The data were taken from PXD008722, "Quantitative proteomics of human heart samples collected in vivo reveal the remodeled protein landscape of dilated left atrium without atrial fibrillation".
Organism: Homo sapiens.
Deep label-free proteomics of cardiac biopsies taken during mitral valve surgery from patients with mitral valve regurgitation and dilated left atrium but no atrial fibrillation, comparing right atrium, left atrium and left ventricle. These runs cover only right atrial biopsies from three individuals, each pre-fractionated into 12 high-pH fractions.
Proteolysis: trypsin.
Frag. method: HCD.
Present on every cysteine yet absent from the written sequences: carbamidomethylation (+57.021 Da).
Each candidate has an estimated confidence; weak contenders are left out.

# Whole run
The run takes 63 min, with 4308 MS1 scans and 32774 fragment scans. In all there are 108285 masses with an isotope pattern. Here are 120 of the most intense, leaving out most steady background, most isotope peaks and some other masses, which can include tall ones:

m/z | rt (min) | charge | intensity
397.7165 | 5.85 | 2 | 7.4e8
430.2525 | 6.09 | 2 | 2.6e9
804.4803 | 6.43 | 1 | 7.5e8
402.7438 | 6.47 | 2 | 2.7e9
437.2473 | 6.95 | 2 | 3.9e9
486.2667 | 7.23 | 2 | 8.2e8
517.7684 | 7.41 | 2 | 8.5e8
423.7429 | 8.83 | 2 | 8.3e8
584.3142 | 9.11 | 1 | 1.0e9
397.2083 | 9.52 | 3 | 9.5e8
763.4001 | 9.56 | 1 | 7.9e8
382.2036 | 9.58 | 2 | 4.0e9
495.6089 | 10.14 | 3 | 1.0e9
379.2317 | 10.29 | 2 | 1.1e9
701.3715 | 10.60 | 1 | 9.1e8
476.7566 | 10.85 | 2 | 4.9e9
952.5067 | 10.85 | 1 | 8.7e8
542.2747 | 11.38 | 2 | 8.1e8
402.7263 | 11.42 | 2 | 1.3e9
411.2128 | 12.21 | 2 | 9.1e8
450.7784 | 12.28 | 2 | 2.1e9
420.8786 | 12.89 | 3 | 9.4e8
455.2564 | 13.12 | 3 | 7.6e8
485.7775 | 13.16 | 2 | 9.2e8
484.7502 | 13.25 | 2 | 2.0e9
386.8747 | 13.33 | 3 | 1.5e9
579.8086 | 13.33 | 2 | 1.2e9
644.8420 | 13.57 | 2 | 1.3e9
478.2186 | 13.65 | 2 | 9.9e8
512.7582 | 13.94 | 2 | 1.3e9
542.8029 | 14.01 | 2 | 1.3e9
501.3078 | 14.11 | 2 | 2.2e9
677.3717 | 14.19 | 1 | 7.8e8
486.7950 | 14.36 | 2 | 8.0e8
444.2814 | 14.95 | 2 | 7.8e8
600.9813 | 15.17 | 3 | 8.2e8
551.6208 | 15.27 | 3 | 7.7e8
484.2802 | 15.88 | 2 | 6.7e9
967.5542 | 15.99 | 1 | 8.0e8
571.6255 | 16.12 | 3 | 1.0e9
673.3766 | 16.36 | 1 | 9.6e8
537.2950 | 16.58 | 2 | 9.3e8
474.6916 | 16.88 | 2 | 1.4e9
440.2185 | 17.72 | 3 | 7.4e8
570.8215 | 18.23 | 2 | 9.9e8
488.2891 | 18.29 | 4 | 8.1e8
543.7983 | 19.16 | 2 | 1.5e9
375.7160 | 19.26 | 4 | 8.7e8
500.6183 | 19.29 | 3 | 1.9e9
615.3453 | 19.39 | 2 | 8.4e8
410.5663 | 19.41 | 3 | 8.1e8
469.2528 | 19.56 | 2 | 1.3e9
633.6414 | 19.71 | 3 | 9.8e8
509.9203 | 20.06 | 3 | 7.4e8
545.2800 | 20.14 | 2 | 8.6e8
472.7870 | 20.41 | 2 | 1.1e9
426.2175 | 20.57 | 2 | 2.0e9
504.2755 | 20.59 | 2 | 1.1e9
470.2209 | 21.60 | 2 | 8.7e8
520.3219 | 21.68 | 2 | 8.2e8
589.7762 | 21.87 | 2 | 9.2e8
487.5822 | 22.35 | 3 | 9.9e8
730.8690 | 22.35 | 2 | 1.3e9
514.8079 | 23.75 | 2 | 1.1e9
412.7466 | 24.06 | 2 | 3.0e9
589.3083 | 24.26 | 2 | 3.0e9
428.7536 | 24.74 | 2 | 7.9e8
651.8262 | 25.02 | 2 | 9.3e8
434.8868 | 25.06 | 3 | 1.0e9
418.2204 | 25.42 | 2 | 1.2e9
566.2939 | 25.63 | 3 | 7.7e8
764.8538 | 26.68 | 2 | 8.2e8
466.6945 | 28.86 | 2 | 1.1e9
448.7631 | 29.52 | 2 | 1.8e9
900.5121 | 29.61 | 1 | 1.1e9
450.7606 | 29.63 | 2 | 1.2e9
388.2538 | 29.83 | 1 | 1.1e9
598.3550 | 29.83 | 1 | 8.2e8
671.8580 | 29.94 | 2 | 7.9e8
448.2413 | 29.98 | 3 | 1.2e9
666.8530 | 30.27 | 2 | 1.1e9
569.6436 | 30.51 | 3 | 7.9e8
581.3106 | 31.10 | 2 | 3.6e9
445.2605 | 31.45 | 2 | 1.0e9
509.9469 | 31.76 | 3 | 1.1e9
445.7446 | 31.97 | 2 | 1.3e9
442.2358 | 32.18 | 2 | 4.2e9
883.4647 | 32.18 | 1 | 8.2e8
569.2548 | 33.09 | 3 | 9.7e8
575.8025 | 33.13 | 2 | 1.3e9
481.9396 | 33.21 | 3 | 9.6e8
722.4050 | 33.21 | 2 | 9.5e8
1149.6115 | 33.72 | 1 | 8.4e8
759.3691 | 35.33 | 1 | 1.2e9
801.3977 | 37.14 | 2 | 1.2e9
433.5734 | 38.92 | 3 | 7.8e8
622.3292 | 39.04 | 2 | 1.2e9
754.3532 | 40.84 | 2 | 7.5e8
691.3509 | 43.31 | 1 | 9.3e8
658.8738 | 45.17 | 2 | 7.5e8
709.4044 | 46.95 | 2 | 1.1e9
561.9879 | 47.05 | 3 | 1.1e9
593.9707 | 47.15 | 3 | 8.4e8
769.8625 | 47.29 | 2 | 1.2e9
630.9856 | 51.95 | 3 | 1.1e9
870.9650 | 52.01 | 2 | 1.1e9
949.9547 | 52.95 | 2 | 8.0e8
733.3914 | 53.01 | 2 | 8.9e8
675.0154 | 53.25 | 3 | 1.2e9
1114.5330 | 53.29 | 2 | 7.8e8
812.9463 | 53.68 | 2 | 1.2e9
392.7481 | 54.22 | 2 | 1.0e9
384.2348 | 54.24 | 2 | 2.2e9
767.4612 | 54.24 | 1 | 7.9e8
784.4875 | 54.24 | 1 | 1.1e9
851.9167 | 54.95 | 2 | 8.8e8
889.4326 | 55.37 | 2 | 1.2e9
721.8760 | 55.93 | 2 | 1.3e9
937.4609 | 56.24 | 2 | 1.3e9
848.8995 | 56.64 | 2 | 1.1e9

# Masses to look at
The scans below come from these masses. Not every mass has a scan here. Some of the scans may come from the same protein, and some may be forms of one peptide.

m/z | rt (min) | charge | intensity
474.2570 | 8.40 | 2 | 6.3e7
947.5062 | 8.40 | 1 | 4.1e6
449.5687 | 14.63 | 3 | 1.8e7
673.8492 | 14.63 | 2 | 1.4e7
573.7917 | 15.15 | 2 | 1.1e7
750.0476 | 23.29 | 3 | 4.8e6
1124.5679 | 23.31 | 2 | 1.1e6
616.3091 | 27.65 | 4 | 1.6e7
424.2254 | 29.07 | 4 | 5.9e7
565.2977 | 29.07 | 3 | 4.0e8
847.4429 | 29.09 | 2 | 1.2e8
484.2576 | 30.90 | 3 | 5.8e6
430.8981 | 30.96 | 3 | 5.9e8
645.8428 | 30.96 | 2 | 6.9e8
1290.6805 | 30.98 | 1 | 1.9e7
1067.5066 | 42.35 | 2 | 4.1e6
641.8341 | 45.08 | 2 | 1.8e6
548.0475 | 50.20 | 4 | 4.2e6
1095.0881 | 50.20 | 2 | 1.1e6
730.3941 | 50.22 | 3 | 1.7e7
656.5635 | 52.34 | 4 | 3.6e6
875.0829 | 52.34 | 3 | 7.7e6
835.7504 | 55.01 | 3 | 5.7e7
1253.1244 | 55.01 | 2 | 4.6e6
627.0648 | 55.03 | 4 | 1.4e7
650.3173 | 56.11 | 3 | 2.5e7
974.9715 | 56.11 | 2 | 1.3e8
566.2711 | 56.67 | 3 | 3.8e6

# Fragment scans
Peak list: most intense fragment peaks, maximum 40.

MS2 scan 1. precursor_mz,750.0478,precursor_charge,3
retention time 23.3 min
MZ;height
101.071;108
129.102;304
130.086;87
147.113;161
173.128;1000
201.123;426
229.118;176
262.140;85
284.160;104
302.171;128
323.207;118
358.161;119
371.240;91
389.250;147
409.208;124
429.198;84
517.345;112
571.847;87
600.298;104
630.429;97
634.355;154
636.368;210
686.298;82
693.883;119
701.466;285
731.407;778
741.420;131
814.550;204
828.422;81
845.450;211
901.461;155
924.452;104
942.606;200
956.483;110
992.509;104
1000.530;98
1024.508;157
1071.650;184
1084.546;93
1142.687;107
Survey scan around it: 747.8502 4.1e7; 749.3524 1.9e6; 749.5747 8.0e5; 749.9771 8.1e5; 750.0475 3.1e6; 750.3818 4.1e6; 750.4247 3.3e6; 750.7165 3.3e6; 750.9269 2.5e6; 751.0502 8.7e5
Peak labels: 147.113 [y1 +K], 262.140 [y2 +D], 409.208 [y3 +F], 634.355 [y5 +PK], 731.407 [y6 +P], 845.450 [y7 +N], 924.452 [y15(2+)], 1024.508 [y17(2+) +TV], 201.123 [b2 +TV], 302.171 [b3 +T], 901.461 [b8], 1000.530 [b9 +V], 129.102 [y1-H2O], 130.086 [y1-NH3], 828.422 [y7-NH3], 956.483 [y8-NH3], 1084.546 [y9-NH3], 992.509 [y17-CH4SO(2+)], 284.160 [b3-H2O], 173.128 [a2], 323.207 [int(PPK)], 101.071 [immonium Q]
Putative IDs: {"TVTVKEDQVM(+15.99)QQNPPKFDK": "99%"}
Probable co-eluting peptide: LDEAEQLALKGGKK (2+, m/z 750.42): 229.118 [b2], 358.161 [b3], 389.250 [y4], 429.198 [b4], 517.345 [y5], 630.429 [y6], 686.298 [b6], 701.466 [y7], 814.550 [y8], 942.606 [y9], 1071.650 [y10], 1142.687 [y11]

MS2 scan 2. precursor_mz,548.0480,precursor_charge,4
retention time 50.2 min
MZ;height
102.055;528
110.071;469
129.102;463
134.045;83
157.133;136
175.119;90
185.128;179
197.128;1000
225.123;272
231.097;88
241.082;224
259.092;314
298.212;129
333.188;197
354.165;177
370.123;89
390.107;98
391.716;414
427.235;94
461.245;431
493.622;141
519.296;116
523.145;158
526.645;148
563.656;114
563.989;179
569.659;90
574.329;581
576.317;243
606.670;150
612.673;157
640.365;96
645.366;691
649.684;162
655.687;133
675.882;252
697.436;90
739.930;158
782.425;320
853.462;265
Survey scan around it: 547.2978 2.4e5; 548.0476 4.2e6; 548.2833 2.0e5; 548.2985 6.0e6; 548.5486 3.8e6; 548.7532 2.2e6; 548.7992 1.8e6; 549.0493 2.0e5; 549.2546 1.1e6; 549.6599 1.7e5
Peak labels: 175.119 [y1 +R], 333.188 [y3 +SA], 461.245 [y4 +Q], 574.329 [y5 +L], 645.366 [y6 +A], 782.425 [y7 +H], 391.716 [y7(2+)], 853.462 [y8 +A], 427.235 [y8(2+)], 519.296 [y10(2+) +AL], 576.317 [y11(2+) +N], 640.365 [y12(2+) +K], 675.882 [y13(2+) +A], 739.930 [y14(2+) +K], 493.622 [y14(3+)], 526.645 [y15(3+) +V], 569.659 [y16(3+) +E], 612.673 [y17(3+) +E], 655.687 [y18(3+) +E], 225.123 [b2 +(-17.03)-QL], 354.165 [b3 +E], 197.128 [a2], 157.133 [int(AL-CO)], 185.128 [int(AL)], 231.097 [int(EE-CO)], 241.082 [int(EE-H2O)], 259.092 [int(EE)], 102.055 [immonium E], 110.071 [immonium H]
Putative IDs: {"(-17.03)-QLEEEVKAKNALAHALQSAR": "99%"}

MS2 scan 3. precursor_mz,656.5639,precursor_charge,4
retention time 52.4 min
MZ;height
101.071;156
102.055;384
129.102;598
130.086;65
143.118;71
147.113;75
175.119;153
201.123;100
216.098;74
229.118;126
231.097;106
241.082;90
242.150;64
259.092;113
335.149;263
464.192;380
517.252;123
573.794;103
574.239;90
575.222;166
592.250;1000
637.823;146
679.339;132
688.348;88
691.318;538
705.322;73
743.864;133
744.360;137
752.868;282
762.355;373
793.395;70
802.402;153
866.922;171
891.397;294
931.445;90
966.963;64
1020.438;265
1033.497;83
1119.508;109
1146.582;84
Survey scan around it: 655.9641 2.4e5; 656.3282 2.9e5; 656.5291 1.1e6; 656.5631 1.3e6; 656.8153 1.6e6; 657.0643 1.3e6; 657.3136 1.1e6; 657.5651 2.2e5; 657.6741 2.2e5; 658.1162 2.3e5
Peak labels: 175.119 [y1 +R], 335.149 [y2 +C], 464.192 [y3 +E], 592.250 [y4 +Q], 691.318 [y5 +V], 762.355 [y6 +A], 891.397 [y7 +E], 1020.438 [y8 +E], 1119.508 [y9 +V], 129.102 [b2(2+) +KK], 705.322 [b6], 1033.497 [b9 +LSQ], 517.252 [b9(2+)], 1146.582 [b10 +L], 573.794 [b10(2+)], 637.823 [b11(2+) +Q], 688.348 [b12(2+) +T], 752.868 [b13(2+) +E], 802.402 [b14(2+) +V], 866.922 [b15(2+) +E], 931.445 [b16(2+) +E], 966.963 [b17(2+) +A], 574.239 [y4-H2O], 575.222 [y4-NH3], 679.339 [b12-H2O(2+)], 743.864 [b13-H2O(2+)], 793.395 [b14-H2O(2+)], 201.123 [int(LS)], 216.098 [int(SQ)], 229.118 [int(DL)], 231.097 [int(TE)], 241.082 [int(EE-H2O)], 242.150 [int(QL)], 259.092 [int(EE)], 101.071 [immonium Q], 102.055 [immonium E], 744.360 [b13-H2O(2+) M+1]
Putative IDs: {"KKM(+15.99)DADLSQLQTEVEEAVQECR": "99%"}

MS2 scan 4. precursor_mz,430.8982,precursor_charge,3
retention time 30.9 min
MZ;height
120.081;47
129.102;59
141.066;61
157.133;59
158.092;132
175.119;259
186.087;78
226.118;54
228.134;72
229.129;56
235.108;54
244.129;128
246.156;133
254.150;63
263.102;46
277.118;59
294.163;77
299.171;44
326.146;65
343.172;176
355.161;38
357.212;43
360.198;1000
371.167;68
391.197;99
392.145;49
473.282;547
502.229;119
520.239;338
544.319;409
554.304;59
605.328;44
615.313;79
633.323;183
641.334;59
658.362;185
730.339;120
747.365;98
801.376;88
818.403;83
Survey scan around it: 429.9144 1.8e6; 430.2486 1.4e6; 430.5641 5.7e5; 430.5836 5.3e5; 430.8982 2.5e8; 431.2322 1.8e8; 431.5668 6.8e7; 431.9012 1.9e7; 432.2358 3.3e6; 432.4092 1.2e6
Peak labels: 175.119 [y1 +R], 246.156 [y2 +A], 360.198 [y3 +N], 473.282 [y4 +L], 544.319 [y5 +A], 658.362 [y6 +N], 244.129 [b2 +KD], 391.197 [b3 +F], 520.239 [b4 +E], 633.323 [b5 +L], 747.365 [b6 +N], 818.403 [b7 +A], 158.092 [y1-NH3], 229.129 [y2-NH3], 343.172 [y3-NH3], 641.334 [y6-NH3], 226.118 [b2-H2O], 502.229 [b4-H2O], 615.313 [b5-H2O], 730.339 [b6-NH3], 801.376 [b7-NH3], 605.328 [a5], 186.087 [int(NA)], 228.134 [int(LN)], 235.108 [int(DF-CO)], 263.102 [int(DF)], 277.118 [int(FE)], 299.171 [int(LNA)], 392.145 [int(DFE)], 120.081 [immonium F]
Putative IDs: {"KDFELNALNAR": "99%"}

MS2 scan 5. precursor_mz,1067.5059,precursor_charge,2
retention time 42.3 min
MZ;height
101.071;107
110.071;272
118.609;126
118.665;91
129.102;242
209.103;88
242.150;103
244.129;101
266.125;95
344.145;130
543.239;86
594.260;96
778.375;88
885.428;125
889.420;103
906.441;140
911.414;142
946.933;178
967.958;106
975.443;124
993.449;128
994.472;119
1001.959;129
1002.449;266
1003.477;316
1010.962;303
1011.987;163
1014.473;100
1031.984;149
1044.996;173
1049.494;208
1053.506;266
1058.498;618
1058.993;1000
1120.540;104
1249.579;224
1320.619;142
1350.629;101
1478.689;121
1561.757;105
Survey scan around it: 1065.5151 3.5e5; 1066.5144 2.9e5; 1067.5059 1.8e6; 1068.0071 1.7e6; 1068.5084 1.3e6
Peak labels: no ion series assigned
Putative IDs: unidentified

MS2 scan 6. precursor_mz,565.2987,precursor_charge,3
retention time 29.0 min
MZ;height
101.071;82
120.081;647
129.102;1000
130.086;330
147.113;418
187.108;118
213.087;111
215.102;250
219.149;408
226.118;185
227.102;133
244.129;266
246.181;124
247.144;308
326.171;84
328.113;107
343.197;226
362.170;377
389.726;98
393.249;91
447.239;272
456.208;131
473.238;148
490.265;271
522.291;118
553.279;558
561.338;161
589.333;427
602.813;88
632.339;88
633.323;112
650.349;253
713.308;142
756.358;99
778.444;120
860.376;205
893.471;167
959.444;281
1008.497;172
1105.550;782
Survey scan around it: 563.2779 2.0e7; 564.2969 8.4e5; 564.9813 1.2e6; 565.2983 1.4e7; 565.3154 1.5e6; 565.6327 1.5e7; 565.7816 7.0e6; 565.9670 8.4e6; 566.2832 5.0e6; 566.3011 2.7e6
Peak labels: 147.113 [y1 +K], 246.181 [y2 +V], 393.249 [y3 +F], 522.291 [y4 +E], 650.349 [y5 +Q], 778.444 [y6 +K], 389.726 [y6(2+)], 893.471 [y7 +D], 447.239 [y7(2+)], 1008.497 [y8 +D], 1105.550 [y9 +P], 553.279 [y9(2+)], 602.813 [y10(2+) +V], 244.129 [b2 +KD], 343.197 [b3 +V], 490.265 [b4 +F], 589.333 [b5 +V], 129.102 [y1-H2O], 130.086 [y1-NH3], 632.339 [y5-H2O], 633.323 [y5-NH3], 226.118 [b2-H2O], 227.102 [b2-NH3], 326.171 [b3-NH3], 473.238 [b4-NH3], 561.338 [a5], 187.108 [int(DV-CO)], 213.087 [int(PD)], 215.102 [int(DV)], 219.149 [int(VF-CO)], 247.144 [int(VF)], 328.113 [int(PDD)], 362.170 [int(DVF)], 456.208 [int(PDDK)], 713.308 [int(PDDKQE)], 101.071 [immonium Q], 120.081 [immonium F]
Putative IDs: {"KDVFVPDDKQEFVK": "99%"}

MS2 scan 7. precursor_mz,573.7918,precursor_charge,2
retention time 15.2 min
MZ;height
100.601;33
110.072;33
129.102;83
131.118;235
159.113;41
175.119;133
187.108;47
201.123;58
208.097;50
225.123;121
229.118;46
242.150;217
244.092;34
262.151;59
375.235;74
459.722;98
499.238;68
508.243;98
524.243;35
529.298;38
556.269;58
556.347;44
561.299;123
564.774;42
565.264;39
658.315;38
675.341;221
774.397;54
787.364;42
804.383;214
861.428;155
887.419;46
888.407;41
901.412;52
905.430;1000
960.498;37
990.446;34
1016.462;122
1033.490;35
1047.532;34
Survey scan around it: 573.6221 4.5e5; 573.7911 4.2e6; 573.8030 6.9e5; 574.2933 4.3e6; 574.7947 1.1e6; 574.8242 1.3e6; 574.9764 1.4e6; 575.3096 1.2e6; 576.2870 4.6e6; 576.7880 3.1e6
Peak labels: 175.119 [y1 +R], 262.151 [y2 +S], 375.235 [y3 +L], 561.299 [y5 +GE], 675.341 [y6 +N], 804.383 [y7 +E], 905.430 [y8 +T], 1033.490 [y9 +Q], 242.150 [b2 +LQ], 658.315 [y6-NH3], 787.364 [y7-NH3], 887.419 [y8-H2O], 888.407 [y8-NH3], 1016.462 [y9-NH3], 508.243 [y9-H2O(2+)], 225.123 [b2-NH3], 201.123 [int(LS)], 244.092 [int(EN)]
Putative IDs: {"LQTENGELSR": "99%"}

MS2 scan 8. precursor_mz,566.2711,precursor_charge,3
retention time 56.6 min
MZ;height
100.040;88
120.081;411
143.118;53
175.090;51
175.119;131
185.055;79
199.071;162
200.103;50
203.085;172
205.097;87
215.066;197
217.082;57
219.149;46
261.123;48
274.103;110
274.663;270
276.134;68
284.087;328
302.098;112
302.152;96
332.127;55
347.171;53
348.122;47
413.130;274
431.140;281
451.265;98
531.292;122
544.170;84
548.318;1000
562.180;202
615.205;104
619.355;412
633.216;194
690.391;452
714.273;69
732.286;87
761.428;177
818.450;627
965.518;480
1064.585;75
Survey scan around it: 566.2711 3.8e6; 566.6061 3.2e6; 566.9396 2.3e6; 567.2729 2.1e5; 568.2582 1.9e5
Peak labels: 175.119 [y1 +R], 451.265 [y3 +YL], 548.318 [y4 +P], 274.663 [y4(2+)], 619.355 [y5 +A], 690.391 [y6 +A], 761.428 [y7 +A], 818.450 [y8 +G], 965.518 [y9 +F], 1064.585 [y10 +V], 100.040 [b1 +(+42.01)-G], 215.066 [b2 +D], 302.098 [b3 +S], 431.140 [b4 +E], 562.180 [b5 +M], 633.216 [b6 +A], 732.286 [b7 +V], 531.292 [y4-NH3], 284.087 [b3-H2O], 413.130 [b4-H2O], 544.170 [b5-H2O], 615.205 [b6-H2O], 714.273 [b7-H2O], 274.103 [a3], 175.090 [int(MA-CO)], 199.071 [int(SE-H2O)], 200.103 [int(GAA)], 203.085 [int(MA)], 205.097 [int(FG)], 217.082 [int(SE)], 261.123 [int(PY)], 276.134 [int(FGA)], 302.152 [int(MAV)], 332.127 [int(EMA)], 347.171 [int(FGAA)], 348.122 [int(SEM)], 120.081 [immonium F]
Putative IDs: {"(+42.01)-GDSEMAVFGAAAPYLR": "99%"}

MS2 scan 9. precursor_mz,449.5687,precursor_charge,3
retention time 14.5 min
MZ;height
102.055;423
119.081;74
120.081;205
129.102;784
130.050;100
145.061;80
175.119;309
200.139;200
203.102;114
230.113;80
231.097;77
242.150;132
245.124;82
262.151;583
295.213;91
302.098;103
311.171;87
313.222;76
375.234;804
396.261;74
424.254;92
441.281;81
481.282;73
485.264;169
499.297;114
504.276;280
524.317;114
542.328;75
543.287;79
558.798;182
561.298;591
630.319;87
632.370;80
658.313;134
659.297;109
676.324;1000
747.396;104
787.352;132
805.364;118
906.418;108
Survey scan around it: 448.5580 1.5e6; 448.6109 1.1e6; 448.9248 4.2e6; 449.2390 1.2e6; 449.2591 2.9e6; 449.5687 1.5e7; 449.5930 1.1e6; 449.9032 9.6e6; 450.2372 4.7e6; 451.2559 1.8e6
Compared with scan 7, this peptide measures about 200.12 Da heavier. Recurring here: scan 7's y1, y2, y3 and y5.
Peak labels: 175.119 [y1 +R], 262.151 [y2 +S], 375.234 [y3 +L], 504.276 [y4 +E], 561.298 [y5 +G], 676.324 [y6 +N(+0.98)], 805.364 [y7 +E], 906.418 [y8 +T], 200.139 [b2 +AK], 313.222 [b3 +L], 441.281 [b4 +Q], 542.328 [b5 +T], 245.124 [y2-NH3], 658.313 [y6-H2O], 659.297 [y6-NH3], 787.352 [y7-H2O], 295.213 [b3-H2O], 424.254 [b4-NH3], 524.317 [b5-H2O], 203.102 [int(TE-CO)], 230.113 [int(QT)], 231.097 [int(TE)], 242.150 [int(LQ)], 302.098 [int(EN(+0.98)G)], 102.055 [immonium E]
Putative IDs: {"AKLQTEN(+0.98)GELSR": "99%"}

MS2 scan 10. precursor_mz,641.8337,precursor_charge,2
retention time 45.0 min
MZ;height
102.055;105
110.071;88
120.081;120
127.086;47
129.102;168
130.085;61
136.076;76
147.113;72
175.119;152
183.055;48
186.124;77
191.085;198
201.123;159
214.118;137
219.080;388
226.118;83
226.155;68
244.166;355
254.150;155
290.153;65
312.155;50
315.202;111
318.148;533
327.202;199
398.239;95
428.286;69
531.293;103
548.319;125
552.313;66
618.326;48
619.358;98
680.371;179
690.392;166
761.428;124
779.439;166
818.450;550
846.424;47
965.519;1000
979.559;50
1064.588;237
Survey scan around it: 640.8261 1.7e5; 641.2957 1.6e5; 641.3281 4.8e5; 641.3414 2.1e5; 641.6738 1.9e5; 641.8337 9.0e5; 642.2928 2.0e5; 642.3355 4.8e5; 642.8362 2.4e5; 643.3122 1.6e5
Compared with scan 8, the neutral mass is about 414.14 Da lighter. The peaks in common include scan 8's y1, y4, y5, y6, y7, y8, y9 and y10. Moved by the same mass: scan 8's b6 to 219.080 (b2 here), b7 to 318.148 (b3 here).
Peak labels: 175.119 [y1 +R], 548.319 [y4 +PYL], 619.358 [y5 +A], 690.392 [y6 +A], 761.428 [y7 +A], 818.450 [y8 +G], 965.519 [y9 +F], 1064.588 [y10 +V], 219.080 [b2 +M(+15.99)A], 318.148 [b3 +V], 531.293 [y4-NH3], 254.150 [b3-CH4SO], 191.085 [a2], 290.153 [a3], 214.118 [int(AAA)], 120.081 [immonium F], 136.076 [immonium Y]
Putative IDs: {"M(+15.99)AVFGAAAPYLR": "99%"}

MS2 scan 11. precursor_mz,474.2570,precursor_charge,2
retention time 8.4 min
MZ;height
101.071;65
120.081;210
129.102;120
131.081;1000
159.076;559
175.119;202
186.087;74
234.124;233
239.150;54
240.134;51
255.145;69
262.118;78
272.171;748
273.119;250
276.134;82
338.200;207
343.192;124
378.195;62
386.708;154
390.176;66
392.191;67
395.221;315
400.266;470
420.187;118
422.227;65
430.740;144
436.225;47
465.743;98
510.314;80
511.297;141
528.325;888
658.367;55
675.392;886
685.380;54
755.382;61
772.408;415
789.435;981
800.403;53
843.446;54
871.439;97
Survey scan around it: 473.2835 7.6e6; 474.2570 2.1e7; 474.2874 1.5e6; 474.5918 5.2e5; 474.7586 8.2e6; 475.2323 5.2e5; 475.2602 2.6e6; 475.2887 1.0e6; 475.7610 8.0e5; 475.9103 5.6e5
Peak labels: 175.119 [y1 +R], 272.171 [y2 +P], 400.266 [y3 +K], 528.325 [y4 +Q], 675.392 [y5 +F], 338.200 [y5(2+)], 789.435 [y6 +N], 395.221 [y6(2+)], 430.740 [y7(2+) +A], 159.076 [b2 +SA], 273.119 [b3 +N], 420.187 [b4 +F], 255.145 [y2-NH3], 510.314 [y4-H2O], 511.297 [y4-NH3], 658.367 [y5-NH3], 772.408 [y6-NH3], 386.708 [y6-NH3(2+)], 843.446 [y7-NH3], 422.227 [y7-NH3(2+)], 755.382 [b7-H2O], 378.195 [b7-H2O(2+)], 131.081 [a2], 392.191 [a4], 465.743 [parent-NH3(2+)], 186.087 [int(AN)], 234.124 [int(NF-CO)], 262.118 [int(NF)], 276.134 [int(FQ)], 390.176 [int(NFQ)], 101.071 [immonium Q], 120.081 [immonium F]
Putative IDs: {"SANFQKPR": "99%"}

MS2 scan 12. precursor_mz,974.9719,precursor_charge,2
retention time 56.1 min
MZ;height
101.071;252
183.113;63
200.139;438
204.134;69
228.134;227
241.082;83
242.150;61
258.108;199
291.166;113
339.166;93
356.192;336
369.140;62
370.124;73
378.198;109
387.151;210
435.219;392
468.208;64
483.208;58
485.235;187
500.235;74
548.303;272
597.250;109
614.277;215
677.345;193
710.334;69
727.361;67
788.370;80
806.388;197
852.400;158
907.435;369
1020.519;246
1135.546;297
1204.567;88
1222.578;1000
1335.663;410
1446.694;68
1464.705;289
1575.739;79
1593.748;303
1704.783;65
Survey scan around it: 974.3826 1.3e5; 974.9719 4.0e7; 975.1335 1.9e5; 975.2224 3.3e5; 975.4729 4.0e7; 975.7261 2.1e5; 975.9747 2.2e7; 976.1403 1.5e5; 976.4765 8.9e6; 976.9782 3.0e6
Peak labels: 204.134 [y2 +GK], 291.166 [y3 +S], 378.198 [y4 +S], 435.219 [y5 +G], 548.303 [y6 +L], 677.345 [y7 +Q(+0.98)], 806.388 [y8 +E], 907.435 [y9 +T], 1020.519 [y10 +L], 1135.546 [y11 +D], 1222.578 [y12 +S], 1335.663 [y13 +I], 1464.705 [y14 +E], 1593.748 [y15 +E], 228.134 [b2 +NL], 356.192 [b3 +Q], 485.235 [b4 +E], 614.277 [b5 +E], 727.361 [b6 +I], 788.370 [y8-H2O], 1204.567 [y12-H2O], 1446.694 [y14-H2O], 1575.739 [y15-H2O], 1704.783 [y16-NH3], 852.400 [y16-H2O(2+)], 339.166 [b3-NH3], 468.208 [b4-NH3], 597.250 [b5-NH3], 710.334 [b6-NH3], 200.139 [a2], 242.150 [int(LQ)], 258.108 [int(QE)], 369.140 [int(QEE-H2O)], 387.151 [int(QEE)], 500.235 [int(LQEE)], 101.071 [immonium Q]
Putative IDs: {"NLQEEISDLTEQ(+0.98)LGSSGK": "99%"}

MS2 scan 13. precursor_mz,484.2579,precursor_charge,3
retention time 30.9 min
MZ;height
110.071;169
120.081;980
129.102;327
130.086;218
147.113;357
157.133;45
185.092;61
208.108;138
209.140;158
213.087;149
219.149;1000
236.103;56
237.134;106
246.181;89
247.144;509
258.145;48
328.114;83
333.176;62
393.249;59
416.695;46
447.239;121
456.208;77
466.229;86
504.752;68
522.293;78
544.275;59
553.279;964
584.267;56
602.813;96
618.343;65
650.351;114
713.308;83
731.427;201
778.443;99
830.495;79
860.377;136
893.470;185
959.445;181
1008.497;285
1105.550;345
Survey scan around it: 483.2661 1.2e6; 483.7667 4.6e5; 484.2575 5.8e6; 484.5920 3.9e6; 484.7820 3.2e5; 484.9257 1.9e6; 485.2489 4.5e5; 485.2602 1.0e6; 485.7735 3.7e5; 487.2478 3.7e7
Relative to scan 6, the neutral mass is about 243.12 Da lighter. The peaks in common include scan 6's y5, y6, y7, y7(2+), y8, y9, y9(2+) and y10(2+). Moved by the same mass: scan 6's b4 to 247.144 (b2 here).
Peak labels: 147.113 [y1 +K], 246.181 [y2 +V], 393.249 [y3 +F], 522.293 [y4 +E], 650.351 [y5 +Q], 778.443 [y6 +K], 893.470 [y7 +D], 447.239 [y7(2+)], 1008.497 [y8 +D], 504.752 [y8(2+)], 1105.550 [y9 +P], 553.279 [y9(2+)], 602.813 [y10(2+) +V], 247.144 [b2 +VF], 129.102 [y1-H2O], 130.086 [y1-NH3], 544.275 [y9-H2O(2+)], 219.149 [a2], 185.092 [int(PD-CO)], 213.087 [int(PD)], 328.114 [int(PDD)], 456.208 [int(PDDK)], 584.267 [int(PDDKQ)], 713.308 [int(PDDKQE)], 120.081 [immonium F]
Putative IDs: {"VFVPDDKQEFVK": "99%"}

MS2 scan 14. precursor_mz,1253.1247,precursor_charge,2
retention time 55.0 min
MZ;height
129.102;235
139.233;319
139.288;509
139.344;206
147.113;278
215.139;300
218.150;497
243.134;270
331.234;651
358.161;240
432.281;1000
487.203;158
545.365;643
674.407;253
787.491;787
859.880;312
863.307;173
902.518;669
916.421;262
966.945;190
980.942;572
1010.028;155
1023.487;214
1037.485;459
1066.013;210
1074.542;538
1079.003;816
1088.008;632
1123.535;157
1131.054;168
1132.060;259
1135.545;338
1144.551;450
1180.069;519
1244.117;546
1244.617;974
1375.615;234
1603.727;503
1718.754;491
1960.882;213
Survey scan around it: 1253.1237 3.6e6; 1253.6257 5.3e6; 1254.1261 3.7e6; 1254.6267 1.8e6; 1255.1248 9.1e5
Peak labels: 147.113 [y1 +K], 218.150 [y2 +A], 331.234 [y3 +L], 432.281 [y4 +T], 545.365 [y5 +L], 674.407 [y6 +E], 787.491 [y7 +L], 902.518 [y8 +D], 1010.028 [y17(2+)], 1074.542 [y18(2+) +E], 1132.060 [y19(2+) +D], 243.134 [b2 +LE], 358.161 [b3 +D], 487.203 [b4 +E], 863.307 [b7 +CSE], 1375.615 [b11], 1603.727 [b13 +ID], 1718.754 [b14 +D], 859.880 [b14(2+)], 916.421 [b15(2+) +L], 1960.882 [b16 +E], 980.942 [b16(2+)], 1037.485 [b17(2+) +L], 1088.008 [b18(2+) +T], 1144.551 [b19(2+) +L], 1180.069 [b20(2+) +A], 129.102 [y1-H2O], 1123.535 [y19-NH3(2+)], 1079.003 [b18-H2O(2+)], 1135.545 [b19-H2O(2+)], 215.139 [a2], 1244.117 [parent-H2O(2+)], 1244.617 [parent-NH3(2+)]
Putative IDs: {"LEDECSELKRDIDDLELTLAK": "99%"}

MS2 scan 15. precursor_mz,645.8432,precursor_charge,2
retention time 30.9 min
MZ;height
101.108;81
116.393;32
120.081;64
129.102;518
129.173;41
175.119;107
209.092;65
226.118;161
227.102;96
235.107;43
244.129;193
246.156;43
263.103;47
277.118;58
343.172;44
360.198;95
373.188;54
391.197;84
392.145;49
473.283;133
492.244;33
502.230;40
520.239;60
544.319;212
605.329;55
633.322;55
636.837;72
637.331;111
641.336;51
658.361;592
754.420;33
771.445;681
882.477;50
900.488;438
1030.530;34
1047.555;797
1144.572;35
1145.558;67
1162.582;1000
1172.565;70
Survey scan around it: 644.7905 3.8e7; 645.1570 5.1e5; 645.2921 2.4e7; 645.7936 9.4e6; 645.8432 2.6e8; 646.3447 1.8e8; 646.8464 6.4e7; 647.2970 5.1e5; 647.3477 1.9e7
Same neutral mass as scan 4, in a different charge state and at about the same time. Recurring here: scan 4's b4, b5, y1, y2, y3, y4, y5 and y6.
Peak labels: 175.119 [y1 +R], 246.156 [y2 +A], 360.198 [y3 +N], 473.283 [y4 +L], 544.319 [y5 +A], 658.361 [y6 +N], 771.445 [y7 +L], 900.488 [y8 +E], 1047.555 [y9 +F], 1162.582 [y10 +D], 244.129 [b2 +KD], 391.197 [b3 +F], 520.239 [b4 +E], 633.322 [b5 +L], 343.172 [y3-NH3], 641.336 [y6-NH3], 754.420 [y7-NH3], 882.477 [y8-H2O], 1030.530 [y9-NH3], 1144.572 [y10-H2O], 1145.558 [y10-NH3], 226.118 [b2-H2O], 227.102 [b2-NH3], 373.188 [b3-H2O], 502.230 [b4-H2O], 101.108 [a1], 492.244 [a4], 605.329 [a5], 636.837 [parent-H2O(2+)], 637.331 [parent-NH3(2+)], 235.107 [int(DF-CO)], 263.103 [int(DF)], 277.118 [int(FE)], 392.145 [int(DFE)], 120.081 [immonium F]
Putative IDs: {"KDFELNALNAR": "99%"}

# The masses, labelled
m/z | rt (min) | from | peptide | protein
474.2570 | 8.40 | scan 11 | SANFQKPR | MYH7
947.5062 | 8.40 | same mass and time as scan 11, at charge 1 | SANFQKPR | MYH7
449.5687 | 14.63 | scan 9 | AKLQTEN(+0.98)GELSR | MYH7
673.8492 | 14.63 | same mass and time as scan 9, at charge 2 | AKLQTEN(+0.98)GELSR | MYH7
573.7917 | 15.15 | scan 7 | LQTENGELSR | MYH7
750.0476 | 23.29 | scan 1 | TVTVKEDQVM(+15.99)QQNPPKFDK | MYH7
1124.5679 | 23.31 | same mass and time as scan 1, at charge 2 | TVTVKEDQVM(+15.99)QQNPPKFDK | MYH7
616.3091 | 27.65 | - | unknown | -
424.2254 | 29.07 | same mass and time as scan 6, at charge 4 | KDVFVPDDKQEFVK | MYH7
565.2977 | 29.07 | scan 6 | KDVFVPDDKQEFVK | MYH7
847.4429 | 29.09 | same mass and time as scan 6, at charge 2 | KDVFVPDDKQEFVK | MYH7
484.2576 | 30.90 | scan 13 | VFVPDDKQEFVK | MYH7
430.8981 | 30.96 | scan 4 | KDFELNALNAR | MYH7
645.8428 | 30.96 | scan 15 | KDFELNALNAR | MYH7
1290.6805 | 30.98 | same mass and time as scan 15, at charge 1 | KDFELNALNAR | MYH7
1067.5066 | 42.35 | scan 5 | unknown | -
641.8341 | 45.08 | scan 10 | M(+15.99)AVFGAAAPYLR | MYH7
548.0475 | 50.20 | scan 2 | (-17.03)-QLEEEVKAKNALAHALQSAR | MYH7
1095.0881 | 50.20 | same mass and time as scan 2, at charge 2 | (-17.03)-QLEEEVKAKNALAHALQSAR | MYH7
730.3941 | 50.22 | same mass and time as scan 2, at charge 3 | (-17.03)-QLEEEVKAKNALAHALQSAR | MYH7
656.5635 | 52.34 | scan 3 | KKM(+15.99)DADLSQLQTEVEEAVQECR | MYH7
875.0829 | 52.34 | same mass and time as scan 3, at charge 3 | KKM(+15.99)DADLSQLQTEVEEAVQECR | MYH7
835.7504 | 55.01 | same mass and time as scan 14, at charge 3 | LEDECSELKRDIDDLELTLAK | MYH7
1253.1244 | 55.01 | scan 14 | LEDECSELKRDIDDLELTLAK | MYH7
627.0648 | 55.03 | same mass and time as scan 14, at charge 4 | LEDECSELKRDIDDLELTLAK | MYH7
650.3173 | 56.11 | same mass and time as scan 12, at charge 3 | NLQEEISDLTEQ(+0.98)LGSSGK | MYH7
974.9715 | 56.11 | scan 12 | NLQEEISDLTEQ(+0.98)LGSSGK | MYH7
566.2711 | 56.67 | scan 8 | (+42.01)-GDSEMAVFGAAAPYLR | MYH7

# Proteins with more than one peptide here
- Scans 1, 2, 3, 4, 6, 7, 8, 9, 10, 11, 12, 13, 14 and 15: 13 peptides of Myosin-7 (MYH7, P12883). These scans cover residues 2-17, 35-48, 68-86, 560-567, 943-963, 1083-1093, 1278-1289, 1318-1337, 1504-1521 and 1728-1749 of its 1935 residues.